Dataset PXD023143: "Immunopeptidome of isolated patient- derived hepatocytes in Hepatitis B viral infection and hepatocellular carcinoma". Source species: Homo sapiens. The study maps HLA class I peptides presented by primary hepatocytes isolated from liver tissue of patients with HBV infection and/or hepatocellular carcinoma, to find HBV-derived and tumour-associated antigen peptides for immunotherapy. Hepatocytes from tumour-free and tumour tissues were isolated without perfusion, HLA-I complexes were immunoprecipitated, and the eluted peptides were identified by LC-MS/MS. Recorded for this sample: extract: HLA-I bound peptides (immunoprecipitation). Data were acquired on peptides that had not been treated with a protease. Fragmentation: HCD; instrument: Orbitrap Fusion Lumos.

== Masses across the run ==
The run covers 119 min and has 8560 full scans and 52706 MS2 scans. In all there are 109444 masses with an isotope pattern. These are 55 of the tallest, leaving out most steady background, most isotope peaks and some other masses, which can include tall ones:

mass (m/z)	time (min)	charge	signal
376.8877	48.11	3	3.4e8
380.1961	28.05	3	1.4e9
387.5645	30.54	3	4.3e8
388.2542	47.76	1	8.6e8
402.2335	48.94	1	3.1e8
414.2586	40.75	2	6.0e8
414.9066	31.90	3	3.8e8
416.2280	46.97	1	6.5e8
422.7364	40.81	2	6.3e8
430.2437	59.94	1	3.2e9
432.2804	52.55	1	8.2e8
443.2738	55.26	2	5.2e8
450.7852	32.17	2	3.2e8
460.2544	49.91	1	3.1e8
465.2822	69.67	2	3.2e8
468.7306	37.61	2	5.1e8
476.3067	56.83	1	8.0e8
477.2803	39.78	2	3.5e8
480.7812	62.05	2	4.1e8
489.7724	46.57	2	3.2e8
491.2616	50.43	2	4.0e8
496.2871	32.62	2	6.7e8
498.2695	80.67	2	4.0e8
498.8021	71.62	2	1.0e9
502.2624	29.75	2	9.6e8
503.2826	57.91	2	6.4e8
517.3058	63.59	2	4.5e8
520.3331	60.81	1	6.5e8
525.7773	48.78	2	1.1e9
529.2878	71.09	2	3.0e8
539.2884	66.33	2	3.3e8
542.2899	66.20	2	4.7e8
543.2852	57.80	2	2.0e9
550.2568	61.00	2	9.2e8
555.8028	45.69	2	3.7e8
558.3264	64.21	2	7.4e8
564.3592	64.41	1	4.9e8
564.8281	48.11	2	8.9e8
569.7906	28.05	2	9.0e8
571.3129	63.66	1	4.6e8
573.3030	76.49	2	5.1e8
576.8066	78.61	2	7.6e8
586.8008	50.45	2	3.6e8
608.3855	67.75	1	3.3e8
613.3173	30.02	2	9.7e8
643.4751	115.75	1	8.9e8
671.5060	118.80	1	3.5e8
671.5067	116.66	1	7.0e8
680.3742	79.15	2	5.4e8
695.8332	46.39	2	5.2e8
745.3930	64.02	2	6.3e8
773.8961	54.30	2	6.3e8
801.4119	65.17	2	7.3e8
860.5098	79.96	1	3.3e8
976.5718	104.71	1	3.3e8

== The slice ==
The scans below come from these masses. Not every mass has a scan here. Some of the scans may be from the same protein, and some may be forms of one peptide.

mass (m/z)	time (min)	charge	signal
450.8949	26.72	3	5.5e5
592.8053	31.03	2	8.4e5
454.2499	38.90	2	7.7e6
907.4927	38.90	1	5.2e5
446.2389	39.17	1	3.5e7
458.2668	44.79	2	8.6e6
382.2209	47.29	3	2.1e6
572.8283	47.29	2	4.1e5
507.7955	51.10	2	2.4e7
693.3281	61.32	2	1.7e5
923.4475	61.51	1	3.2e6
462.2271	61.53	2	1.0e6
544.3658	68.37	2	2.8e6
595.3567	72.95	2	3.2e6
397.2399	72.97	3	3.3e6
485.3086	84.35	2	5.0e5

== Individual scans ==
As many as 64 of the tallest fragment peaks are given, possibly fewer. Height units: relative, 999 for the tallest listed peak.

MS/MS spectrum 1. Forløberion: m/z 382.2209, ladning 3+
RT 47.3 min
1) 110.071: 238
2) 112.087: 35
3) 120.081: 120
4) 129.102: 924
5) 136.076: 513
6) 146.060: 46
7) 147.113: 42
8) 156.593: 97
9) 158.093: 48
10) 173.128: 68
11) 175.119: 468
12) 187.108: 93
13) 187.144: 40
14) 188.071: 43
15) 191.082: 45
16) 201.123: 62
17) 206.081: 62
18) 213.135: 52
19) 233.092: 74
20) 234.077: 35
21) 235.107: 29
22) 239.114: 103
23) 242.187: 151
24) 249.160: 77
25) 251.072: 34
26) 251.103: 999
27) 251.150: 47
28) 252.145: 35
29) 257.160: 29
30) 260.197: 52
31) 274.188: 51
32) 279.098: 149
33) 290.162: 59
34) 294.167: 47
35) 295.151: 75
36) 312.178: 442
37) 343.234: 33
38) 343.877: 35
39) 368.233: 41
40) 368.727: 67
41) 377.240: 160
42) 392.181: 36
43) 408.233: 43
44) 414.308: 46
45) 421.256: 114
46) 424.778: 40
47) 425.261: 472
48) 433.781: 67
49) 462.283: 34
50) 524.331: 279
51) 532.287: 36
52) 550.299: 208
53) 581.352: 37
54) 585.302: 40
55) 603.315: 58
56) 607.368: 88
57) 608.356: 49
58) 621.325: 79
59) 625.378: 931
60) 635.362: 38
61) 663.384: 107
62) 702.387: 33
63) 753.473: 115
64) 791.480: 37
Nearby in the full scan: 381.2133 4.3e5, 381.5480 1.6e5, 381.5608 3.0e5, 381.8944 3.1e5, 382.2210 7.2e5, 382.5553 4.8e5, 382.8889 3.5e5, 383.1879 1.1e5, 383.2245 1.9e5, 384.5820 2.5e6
Proposed sequence: DYLKTVLHR (prob. 99%)
Protein: Serine/threonine-protein phosphatase 2A 56 kDa regulatory subunit epsilon isoform (PPP2R5E, Q16537)
Annotation: 251.10 is a2, 625.38 is y5, 136.08 is imm Y, 425.26 is y3, 175.12 is y1, 312.18 is y2, 524.33 is y4, 110.07 is imm H, 377.24 is y6^2+, 242.19 is internal-LK, 279.10 is b2, 753.47 is y6, 156.59 is y2^2+, 607.37 is y5-H2O, 621.33 is b5, 295.15 is y2-NH3, 173.13 is internal-TV-CO, 368.73 is y6-NH3^2+, 433.78 is y7^2+, 201.12 is internal-TV, 603.32 is b5-H2O, 213.14 is y3^2+, 608.36 is y5-NH3, 158.09 is y1-NH3, 294.17 is y2-H2O, 251.15 is internal-LH, 408.23 is y3-NH3, 368.23 is y6-H2O^2+, 424.78 is y7-H2O^2+, 392.18 is b3, 112.09 is imm R-NH3, 343.88 is y8^3+, 702.39 is b6-H2O, 343.23 is internal-LKT

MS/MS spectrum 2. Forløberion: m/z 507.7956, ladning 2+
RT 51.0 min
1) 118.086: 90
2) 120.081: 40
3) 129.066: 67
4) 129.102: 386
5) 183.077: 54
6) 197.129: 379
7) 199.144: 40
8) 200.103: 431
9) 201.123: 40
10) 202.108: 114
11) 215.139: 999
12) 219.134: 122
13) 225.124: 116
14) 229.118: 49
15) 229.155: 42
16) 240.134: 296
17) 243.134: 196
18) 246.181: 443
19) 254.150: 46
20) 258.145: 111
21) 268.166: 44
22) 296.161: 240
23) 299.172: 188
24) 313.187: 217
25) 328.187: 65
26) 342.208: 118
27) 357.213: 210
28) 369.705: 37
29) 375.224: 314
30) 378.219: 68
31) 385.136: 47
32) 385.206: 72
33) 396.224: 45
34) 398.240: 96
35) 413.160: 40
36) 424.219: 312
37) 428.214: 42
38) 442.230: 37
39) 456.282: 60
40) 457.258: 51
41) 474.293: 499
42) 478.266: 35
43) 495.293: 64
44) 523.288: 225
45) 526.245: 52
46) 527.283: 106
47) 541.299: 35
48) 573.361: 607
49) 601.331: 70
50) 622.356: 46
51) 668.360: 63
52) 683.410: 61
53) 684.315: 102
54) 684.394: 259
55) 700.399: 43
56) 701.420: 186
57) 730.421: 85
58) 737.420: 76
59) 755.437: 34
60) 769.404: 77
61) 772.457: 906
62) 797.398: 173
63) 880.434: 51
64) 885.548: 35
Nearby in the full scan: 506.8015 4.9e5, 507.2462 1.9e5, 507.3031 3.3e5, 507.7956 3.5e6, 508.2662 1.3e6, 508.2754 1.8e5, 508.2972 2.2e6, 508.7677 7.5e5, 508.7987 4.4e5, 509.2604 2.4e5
Proposed sequence: EIAQVVEKV (prob. 99%)
Protein: 3'-5' exoribonuclease HELZ2 (HELZ2, Q9BYK8)
Annotation: 215.14 is a2, 772.46 is y7, 573.36 is y5, 474.29 is y4, 246.18 is y2, 200.10 is internal-AQ, 375.22 is y3, 424.22 is b4-H2O, 240.13 is internal-EK-H2O, 684.39 is y6-NH3, 296.16 is b3-H2O, 523.29 is b5-H2O, 313.19 is internal-IAQ, 357.21 is y3-H2O, 243.13 is b2, 299.17 is internal-AQV, 701.42 is y6, 342.21 is y6-H2O^2+, 225.12 is b2-H2O, 258.15 is internal-EK, 398.24 is internal-AQVV, 118.09 is y1, 769.40 is b7, 378.22 is y7-NH3^2+, 328.19 is internal-VVE, 683.41 is y6-H2O, 456.28 is y4-H2O, 229.12 is internal-VE, 622.36 is b6-H2O, 229.16 is y2-NH3, 201.12 is internal-VE-CO, 199.14 is internal-VV, 442.23 is b4, 885.55 is y8, 541.30 is b5, 755.44 is y7-NH3

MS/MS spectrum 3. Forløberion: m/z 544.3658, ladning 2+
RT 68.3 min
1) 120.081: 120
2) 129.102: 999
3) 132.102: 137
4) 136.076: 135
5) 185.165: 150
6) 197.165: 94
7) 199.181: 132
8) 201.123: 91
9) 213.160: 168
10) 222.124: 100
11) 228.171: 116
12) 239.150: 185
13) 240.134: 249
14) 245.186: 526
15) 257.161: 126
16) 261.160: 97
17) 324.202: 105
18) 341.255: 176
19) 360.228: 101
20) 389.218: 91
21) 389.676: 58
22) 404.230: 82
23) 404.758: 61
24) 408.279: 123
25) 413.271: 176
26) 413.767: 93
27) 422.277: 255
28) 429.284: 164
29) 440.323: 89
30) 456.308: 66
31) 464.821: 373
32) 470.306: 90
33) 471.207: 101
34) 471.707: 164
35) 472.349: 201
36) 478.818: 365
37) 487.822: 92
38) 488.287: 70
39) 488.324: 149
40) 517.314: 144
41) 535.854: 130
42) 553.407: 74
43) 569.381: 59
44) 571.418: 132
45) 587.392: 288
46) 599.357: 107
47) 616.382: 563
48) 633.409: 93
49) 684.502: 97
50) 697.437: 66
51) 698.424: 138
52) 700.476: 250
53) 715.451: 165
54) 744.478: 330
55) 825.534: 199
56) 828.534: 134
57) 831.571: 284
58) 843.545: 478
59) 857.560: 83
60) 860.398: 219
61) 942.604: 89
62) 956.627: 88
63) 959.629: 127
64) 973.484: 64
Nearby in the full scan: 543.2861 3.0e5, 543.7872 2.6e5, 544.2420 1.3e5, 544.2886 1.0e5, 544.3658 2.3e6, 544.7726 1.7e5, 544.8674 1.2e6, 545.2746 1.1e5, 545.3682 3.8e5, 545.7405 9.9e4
Proposed sequence: KQFLVKVLI (prob. 99%)
Protein: Serine/threonine-protein phosphatase 2A 56 kDa regulatory subunit epsilon isoform (PPP2R5E, Q16537)
Annotation: 616.38 is b5, 245.19 is y2, 843.55 is b7, 478.82 is b8^2+, 744.48 is b6, 831.57 is y7, 422.28 is b7^2+, 240.13 is b2-NH3, 472.35 is y4, 825.53 is b7-H2O, 239.15 is b2-H2O, 341.26 is internal-LVK, 413.27 is b7-H2O^2+, 213.16 is internal-LV, 185.17 is internal-LV-CO, 488.32 is internal-FLVK, 517.31 is b4, 132.10 is y1, 571.42 is y5, 535.85 is precursor-NH3^2+, 959.63 is y8, 257.16 is b2, 120.08 is imm F, 228.17 is internal-VK, 599.36 is b5-NH3, 360.23 is internal-FLV, 684.50 is y6, 261.16 is internal-FL, 413.77 is b7-NH3^2+, 389.22 is internal-QFL, 470.31 is b8-NH3^2+, 942.60 is y8-NH3, 440.32 is internal-LVKV, 956.63 is b8, 404.23 is b3, 488.29 is internal-QFLV

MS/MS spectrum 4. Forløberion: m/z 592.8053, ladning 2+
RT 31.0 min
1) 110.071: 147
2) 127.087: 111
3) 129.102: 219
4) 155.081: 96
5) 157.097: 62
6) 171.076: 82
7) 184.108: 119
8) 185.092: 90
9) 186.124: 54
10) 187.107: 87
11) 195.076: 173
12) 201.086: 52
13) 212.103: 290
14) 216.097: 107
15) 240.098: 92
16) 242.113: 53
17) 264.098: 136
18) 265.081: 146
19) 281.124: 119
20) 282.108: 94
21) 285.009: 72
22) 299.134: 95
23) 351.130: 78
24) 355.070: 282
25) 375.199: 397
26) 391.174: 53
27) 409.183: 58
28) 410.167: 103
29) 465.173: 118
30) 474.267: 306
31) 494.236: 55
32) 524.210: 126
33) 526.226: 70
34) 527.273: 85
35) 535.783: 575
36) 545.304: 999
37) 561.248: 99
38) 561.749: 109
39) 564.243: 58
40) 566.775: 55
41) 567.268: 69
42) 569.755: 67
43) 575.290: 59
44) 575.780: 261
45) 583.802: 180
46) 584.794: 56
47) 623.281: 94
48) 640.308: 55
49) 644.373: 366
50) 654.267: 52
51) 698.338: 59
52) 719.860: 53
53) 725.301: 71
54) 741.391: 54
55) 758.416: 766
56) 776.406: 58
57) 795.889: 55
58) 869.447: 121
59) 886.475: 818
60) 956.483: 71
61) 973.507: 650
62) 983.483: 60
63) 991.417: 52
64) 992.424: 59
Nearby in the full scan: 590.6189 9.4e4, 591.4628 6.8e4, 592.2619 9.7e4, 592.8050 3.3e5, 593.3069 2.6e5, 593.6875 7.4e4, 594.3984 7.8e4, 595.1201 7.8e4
Proposed sequence: NPSQNVAVREA (prob. 99%)
Protein: 3'-5' exoribonuclease HELZ2 (HELZ2, Q9BYK8)
Annotation: 545.30 is y5, 886.48 is y8, 758.42 is y7, 973.51 is y9, 535.78 is y10^2+, 375.20 is y3, 644.37 is y6, 474.27 is y4, 212.10 is b2, 583.80 is precursor-H2O^2+, 195.08 is b2-NH3, 524.21 is b5-NH3, 869.45 is y8-NH3, 184.11 is a2, 281.12 is b3-H2O, 216.10 is internal-SQ, 410.17 is b4-NH3, 299.13 is b3, 282.11 is b3-NH3, 623.28 is b6-NH3, 185.09 is internal-PS, 527.27 is y10-NH3^2+, 956.48 is y9-NH3, 157.10 is internal-PS-CO, 409.18 is b4-H2O, 640.31 is b6, 741.39 is y7-NH3, 201.09 is y2-H2O

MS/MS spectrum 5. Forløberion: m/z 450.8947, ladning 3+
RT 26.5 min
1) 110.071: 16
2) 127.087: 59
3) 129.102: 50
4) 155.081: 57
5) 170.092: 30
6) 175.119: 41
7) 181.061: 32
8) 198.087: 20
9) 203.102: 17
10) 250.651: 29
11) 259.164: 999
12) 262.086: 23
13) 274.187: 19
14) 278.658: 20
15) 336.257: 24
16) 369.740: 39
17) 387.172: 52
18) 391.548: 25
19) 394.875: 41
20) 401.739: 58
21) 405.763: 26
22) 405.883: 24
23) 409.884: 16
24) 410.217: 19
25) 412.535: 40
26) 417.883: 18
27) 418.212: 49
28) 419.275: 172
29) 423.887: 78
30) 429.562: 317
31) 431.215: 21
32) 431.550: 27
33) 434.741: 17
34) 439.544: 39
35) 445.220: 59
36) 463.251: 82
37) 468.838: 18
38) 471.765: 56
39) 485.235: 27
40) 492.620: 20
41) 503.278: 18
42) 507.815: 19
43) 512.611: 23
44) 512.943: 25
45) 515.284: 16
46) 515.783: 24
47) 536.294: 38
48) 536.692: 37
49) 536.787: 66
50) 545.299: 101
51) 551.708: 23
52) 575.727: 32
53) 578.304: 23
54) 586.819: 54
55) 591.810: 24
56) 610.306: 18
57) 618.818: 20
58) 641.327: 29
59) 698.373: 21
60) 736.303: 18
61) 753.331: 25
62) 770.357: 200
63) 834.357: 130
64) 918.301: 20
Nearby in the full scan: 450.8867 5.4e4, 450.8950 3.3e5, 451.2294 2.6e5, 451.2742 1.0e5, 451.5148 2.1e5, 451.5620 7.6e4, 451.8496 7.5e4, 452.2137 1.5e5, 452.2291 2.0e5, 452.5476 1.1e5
Proposed sequence: NM(ox)FGPRDSRVR (prob. 99%)
Protein: Very long chain fatty acid elongase 2 (ELOVL2, Q9NXB9)
Annotation: 259.16 is y4^2+, 429.56 is precursor-CH4SO^3+, 770.36 is b7-CH4SO, 834.36 is b7, 545.30 is y9^2+, 463.25 is y8-NH3^2+, 536.79 is y9-NH3^2+, 127.09 is internal-GP-CO, 445.22 is precursor-NH3^3+, 155.08 is internal-GP, 471.77 is y8^2+, 586.82 is y10-CH4SO^2+, 175.12 is y1, 536.29 is y9-H2O^2+, 250.65 is y4-NH3^2+, 262.09 is b2, 618.82 is y10^2+, 198.09 is b2-CH4SO, 274.19 is y2, 610.31 is y10-NH3^2+, 434.74 is y7-NH3^2+

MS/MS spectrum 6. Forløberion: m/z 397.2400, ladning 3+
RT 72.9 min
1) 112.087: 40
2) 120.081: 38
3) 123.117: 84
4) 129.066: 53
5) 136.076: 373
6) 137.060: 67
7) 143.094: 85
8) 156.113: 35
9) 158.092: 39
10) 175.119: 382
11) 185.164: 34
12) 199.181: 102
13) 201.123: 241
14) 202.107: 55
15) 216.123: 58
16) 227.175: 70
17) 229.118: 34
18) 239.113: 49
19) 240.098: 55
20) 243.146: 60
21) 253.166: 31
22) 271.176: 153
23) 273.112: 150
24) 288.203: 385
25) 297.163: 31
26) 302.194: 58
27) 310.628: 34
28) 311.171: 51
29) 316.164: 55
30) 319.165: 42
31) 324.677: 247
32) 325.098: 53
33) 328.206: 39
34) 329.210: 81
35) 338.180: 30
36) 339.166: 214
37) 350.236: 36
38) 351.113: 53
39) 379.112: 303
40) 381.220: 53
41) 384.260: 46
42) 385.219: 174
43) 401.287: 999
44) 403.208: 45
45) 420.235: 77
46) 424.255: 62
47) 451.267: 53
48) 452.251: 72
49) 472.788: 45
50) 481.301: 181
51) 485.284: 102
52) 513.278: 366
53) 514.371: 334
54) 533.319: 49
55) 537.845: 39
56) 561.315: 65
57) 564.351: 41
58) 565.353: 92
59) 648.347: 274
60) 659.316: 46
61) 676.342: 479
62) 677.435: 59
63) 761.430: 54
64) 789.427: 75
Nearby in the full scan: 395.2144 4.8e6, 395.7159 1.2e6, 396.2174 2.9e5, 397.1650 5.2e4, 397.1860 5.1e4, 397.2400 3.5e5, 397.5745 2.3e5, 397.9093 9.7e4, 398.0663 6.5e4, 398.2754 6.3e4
Proposed sequence: DLRQYLILR (prob. 99%)
Protein: E3 ubiquitin-protein ligase RNF34 (RNF34, Q969K3)
Annotation: 401.29 is y3, 676.34 is b5, 288.20 is y2, 175.12 is y1, 136.08 is imm Y, 513.28 is b4, 514.37 is y4, 648.35 is a5, 201.12 is a2, 481.30 is y7^2+, 385.22 is b3, 271.18 is y2-NH3, 199.18 is internal-LI-CO, 485.28 is a4, 789.43 is b6, 227.18 is internal-LI, 561.32 is internal-LRQY, 677.44 is y5, 761.43 is a6, 659.32 is b5-NH3, 384.26 is y3-NH3, 472.79 is y7-NH3^2+, 112.09 is imm R-NH3, 158.09 is y1-NH3, 537.85 is y8^2+, 229.12 is b2

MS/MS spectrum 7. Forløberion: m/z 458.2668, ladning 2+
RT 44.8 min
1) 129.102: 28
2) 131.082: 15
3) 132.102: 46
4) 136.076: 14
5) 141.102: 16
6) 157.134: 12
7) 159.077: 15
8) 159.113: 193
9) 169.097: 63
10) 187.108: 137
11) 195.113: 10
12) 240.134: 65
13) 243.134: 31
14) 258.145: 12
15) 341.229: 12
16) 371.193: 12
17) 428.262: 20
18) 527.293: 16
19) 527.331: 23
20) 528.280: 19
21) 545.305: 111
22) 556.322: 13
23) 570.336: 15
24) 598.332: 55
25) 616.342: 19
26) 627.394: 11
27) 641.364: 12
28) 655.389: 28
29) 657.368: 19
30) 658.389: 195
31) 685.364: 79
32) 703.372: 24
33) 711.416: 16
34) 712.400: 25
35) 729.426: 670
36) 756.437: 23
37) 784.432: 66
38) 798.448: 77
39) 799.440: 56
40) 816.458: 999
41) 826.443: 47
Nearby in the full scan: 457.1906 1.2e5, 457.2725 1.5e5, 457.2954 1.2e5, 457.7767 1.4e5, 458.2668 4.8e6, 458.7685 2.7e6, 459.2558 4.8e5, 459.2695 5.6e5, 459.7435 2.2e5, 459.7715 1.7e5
Proposed sequence: VSALRQEL (prob. 99%)
Protein: 3'-5' exoribonuclease HELZ2 (HELZ2, Q9BYK8)
Annotation: 816.46 is y7, 729.43 is y6, 658.39 is y5, 159.11 is a2, 187.11 is b2, 545.31 is y4, 798.45 is y7-H2O, 784.43 is b7, 240.13 is b3-H2O, 169.10 is b2-H2O, 132.10 is y1, 243.13 is y2-H2O, 655.39 is b6, 712.40 is y6-NH3, 527.33 is b5, 756.44 is a7, 428.26 is internal-SALR, 528.28 is y4-NH3, 527.29 is y4-H2O, 711.42 is y6-H2O, 159.08 is internal-SA, 131.08 is internal-SA-CO, 641.36 is y5-NH3, 341.23 is internal-ALR, 371.19 is y3-H2O, 258.15 is b3, 627.39 is a6

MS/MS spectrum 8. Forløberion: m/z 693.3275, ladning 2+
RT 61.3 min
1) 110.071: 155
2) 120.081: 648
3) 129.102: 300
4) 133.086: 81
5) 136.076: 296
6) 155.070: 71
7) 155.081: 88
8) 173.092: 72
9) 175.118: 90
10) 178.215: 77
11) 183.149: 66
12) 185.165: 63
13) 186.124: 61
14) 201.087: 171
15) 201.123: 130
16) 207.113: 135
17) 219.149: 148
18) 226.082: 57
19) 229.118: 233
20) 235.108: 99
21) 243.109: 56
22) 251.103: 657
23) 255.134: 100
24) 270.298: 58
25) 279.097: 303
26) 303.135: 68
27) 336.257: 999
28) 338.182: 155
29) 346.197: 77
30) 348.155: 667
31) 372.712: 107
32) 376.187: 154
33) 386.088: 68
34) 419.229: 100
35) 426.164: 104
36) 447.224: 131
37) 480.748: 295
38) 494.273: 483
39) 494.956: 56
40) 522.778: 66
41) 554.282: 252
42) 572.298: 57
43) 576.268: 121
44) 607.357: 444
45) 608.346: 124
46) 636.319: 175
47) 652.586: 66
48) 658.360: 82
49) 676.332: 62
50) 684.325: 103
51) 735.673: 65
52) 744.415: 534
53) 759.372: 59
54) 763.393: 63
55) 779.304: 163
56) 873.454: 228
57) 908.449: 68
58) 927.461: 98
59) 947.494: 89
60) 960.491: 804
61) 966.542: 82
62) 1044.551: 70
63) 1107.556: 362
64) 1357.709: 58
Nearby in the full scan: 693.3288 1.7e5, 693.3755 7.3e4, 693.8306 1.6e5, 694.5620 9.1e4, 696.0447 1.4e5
Proposed sequence: DYFSEHLGVYR (prob. 99%)
Protein: N-terminal EF-hand calcium-binding protein 3 (NECAB3, Q96P71)
Annotation: 960.49 is y8, 251.10 is a2, 120.08 is imm F, 744.42 is y6, 494.27 is y4, 607.36 is y5, 1107.56 is y9, 279.10 is b2, 136.08 is imm Y, 480.75 is y8^2+, 554.28 is y9^2+, 873.45 is y7, 779.30 is b6, 110.07 is imm H, 338.18 is y2, 207.11 is internal-FS-CO, 372.71 is y6^2+, 426.16 is b3, 684.33 is precursor-H2O^2+, 235.11 is internal-FS, 175.12 is y1

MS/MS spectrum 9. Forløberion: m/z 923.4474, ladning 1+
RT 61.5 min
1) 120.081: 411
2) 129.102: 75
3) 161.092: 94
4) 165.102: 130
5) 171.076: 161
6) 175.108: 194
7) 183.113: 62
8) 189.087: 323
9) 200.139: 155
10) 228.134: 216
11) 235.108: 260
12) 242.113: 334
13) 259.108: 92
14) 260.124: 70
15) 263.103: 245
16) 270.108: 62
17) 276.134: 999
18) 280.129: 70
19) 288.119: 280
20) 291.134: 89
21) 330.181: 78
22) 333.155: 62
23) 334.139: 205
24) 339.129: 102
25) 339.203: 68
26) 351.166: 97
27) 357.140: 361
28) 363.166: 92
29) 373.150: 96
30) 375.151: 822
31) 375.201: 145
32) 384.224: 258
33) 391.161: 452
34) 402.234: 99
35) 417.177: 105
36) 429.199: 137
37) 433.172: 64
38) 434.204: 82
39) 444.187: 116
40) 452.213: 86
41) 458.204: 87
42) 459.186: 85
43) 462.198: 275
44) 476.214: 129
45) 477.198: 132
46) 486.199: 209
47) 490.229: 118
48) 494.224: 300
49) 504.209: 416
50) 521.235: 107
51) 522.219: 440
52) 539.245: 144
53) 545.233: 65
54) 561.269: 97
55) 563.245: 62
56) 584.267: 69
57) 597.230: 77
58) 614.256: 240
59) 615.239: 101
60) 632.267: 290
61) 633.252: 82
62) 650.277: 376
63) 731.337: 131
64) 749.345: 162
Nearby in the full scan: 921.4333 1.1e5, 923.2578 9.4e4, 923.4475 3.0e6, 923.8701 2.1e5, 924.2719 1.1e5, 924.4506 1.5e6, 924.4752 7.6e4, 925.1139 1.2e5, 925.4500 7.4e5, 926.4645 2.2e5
Proposed sequence: STADFQVGV (prob. 95%)
Protein: 3'-5' exoribonuclease HELZ2 (HELZ2, Q9BYK8)
Annotation: 375.15 is b4, 391.16 is internal-DFQ, 522.22 is b5, 504.21 is b5-H2O, 120.08 is imm F, 650.28 is b6, 357.14 is b4-H2O, 189.09 is b2, 494.22 is a5, 632.27 is b6-H2O, 288.12 is internal-TAD, 462.20 is internal-ADFQ, 384.22 is y4-H2O, 334.14 is internal-ADF, 175.11 is y2, 749.35 is b7, 375.20 is internal-FQV, 731.34 is b7-H2O, 490.23 is internal-DFQV, 402.23 is y4, 161.09 is a2, 633.25 is b6-NH3, 260.12 is b3, 270.11 is internal-TAD-H2O

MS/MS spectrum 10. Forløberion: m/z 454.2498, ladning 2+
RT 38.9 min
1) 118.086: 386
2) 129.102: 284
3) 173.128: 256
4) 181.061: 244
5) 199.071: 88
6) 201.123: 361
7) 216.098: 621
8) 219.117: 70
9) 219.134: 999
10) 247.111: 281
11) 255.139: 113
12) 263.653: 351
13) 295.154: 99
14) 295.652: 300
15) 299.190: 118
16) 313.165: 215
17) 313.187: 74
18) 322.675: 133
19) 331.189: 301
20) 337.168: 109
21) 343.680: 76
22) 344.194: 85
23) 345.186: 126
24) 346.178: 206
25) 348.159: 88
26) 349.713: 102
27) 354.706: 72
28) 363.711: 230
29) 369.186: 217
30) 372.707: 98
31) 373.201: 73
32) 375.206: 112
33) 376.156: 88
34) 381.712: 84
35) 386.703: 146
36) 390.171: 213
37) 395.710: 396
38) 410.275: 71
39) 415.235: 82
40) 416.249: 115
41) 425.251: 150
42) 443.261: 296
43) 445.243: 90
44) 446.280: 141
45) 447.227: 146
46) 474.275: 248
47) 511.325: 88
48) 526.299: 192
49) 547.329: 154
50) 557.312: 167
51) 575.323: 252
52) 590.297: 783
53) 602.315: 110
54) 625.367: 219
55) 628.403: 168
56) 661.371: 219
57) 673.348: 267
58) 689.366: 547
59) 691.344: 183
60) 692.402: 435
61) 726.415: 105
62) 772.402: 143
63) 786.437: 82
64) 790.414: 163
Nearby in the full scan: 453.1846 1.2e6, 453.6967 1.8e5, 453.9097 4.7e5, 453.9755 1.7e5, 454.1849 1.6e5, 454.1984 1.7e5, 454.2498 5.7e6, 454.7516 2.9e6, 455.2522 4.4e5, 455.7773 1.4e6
Proposed sequence: SQKVM(ox)VTV (prob. 99%)
Protein: 3'-5' exoribonuclease HELZ2 (HELZ2, Q9BYK8)
Annotation: 219.13 is y2, 590.30 is b5, 216.10 is b2, 689.37 is b6, 692.40 is y6, 395.71 is b7^2+, 118.09 is y1, 201.12 is y2-H2O, 295.65 is b5^2+, 443.26 is b4, 247.11 is internal-VM(ox), 474.28 is internal-KVM(ox)V, 661.37 is a6, 625.37 is b6-CH4SO, 346.18 is internal-VM(ox)V, 526.30 is b5-CH4SO, 628.40 is y6-CH4SO, 790.41 is b7, 425.25 is b4-H2O, 386.70 is b7-H2O^2+, 447.23 is y4-H2O, 772.40 is b7-H2O, 345.19 is b6^2+, 375.21 is internal-KVM(ox), 726.42 is b7-CH4SO, 445.24 is precursor-H2O^2+, 199.07 is b2-NH3, 348.16 is internal-M(ox)VT, 344.19 is b3, 219.12 is internal-VM(ox)-CO

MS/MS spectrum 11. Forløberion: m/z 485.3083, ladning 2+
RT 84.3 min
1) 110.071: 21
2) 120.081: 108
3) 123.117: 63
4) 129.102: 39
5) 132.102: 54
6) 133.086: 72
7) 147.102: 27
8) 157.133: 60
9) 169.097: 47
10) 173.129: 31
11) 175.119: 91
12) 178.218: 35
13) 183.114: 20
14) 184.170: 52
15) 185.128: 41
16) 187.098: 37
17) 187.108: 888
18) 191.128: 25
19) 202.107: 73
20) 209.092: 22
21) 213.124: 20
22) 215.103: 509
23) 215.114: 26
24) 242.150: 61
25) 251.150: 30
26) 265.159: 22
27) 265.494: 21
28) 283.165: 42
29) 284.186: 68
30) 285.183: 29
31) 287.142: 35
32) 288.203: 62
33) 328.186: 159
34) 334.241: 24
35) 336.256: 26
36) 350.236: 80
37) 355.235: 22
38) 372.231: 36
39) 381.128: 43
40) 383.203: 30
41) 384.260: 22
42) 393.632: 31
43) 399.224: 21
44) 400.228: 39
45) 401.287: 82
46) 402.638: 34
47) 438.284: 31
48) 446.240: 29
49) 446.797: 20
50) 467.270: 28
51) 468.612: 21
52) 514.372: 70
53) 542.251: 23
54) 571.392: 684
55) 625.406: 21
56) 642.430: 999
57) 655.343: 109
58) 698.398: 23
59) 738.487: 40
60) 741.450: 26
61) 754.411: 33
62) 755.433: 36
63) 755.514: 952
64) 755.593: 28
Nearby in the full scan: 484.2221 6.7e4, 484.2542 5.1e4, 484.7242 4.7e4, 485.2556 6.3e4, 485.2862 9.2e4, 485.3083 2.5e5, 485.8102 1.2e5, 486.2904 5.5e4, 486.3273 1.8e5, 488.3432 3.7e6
Proposed sequence: DVLAGLLLR (prob. 99%)
Protein: 3'-5' exoribonuclease HELZ2 (HELZ2, Q9BYK8)
Annotation: 642.43 is y6, 755.51 is y7, 187.11 is a2, 571.39 is y5, 215.10 is b2, 328.19 is b3, 175.12 is y1, 401.29 is y3, 514.37 is y4, 288.20 is y2, 242.15 is internal-LAG, 157.13 is internal-LA-CO, 185.13 is internal-LA, 738.49 is y7-NH3, 384.26 is y3-NH3, 355.24 is internal-LAGL, 625.41 is y6-NH3, 399.22 is b4

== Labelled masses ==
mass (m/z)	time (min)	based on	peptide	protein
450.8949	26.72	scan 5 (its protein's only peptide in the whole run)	NM(ox)FGPRDSRVR	ELOVL2 (rests on one peptide)
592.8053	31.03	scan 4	NPSQNVAVREA	HELZ2
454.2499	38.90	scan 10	SQKVM(ox)VTV	HELZ2
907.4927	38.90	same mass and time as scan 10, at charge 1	SQKVM(ox)VTV	HELZ2
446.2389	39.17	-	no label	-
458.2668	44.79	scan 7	VSALRQEL	HELZ2
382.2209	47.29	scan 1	DYLKTVLHR	PPP2R5E
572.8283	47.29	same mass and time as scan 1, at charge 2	DYLKTVLHR	PPP2R5E
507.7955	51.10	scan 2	EIAQVVEKV	HELZ2
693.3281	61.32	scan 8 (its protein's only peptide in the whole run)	DYFSEHLGVYR	NECAB3 (rests on one peptide)
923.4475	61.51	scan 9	STADFQVGV	HELZ2
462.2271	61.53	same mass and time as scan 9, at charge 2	STADFQVGV	HELZ2
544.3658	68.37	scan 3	KQFLVKVLI	PPP2R5E
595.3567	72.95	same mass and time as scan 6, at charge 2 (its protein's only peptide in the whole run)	DLRQYLILR	RNF34 (rests on one peptide)
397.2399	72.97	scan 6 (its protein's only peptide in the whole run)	DLRQYLILR	RNF34 (rests on one peptide)
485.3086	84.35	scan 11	DVLAGLLLR	HELZ2

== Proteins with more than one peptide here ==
- Scans 1 and 3: 2 peptides of Serine/threonine-protein phosphatase 2A 56 kDa regulatory subunit epsilon isoform (PPP2R5E, Q16537). These scans cover residues 197-205 and 261-269 of its 467 residues.
- Scans 2, 4, 7, 9, 10 and 11: 6 peptides of 3'-5' exoribonuclease HELZ2 (HELZ2, Q9BYK8). These scans cover residues 478-486, 1050-1058, 1086-1093, 1329-1336, 2401-2411 and 2474-2482 of its 2896 residues.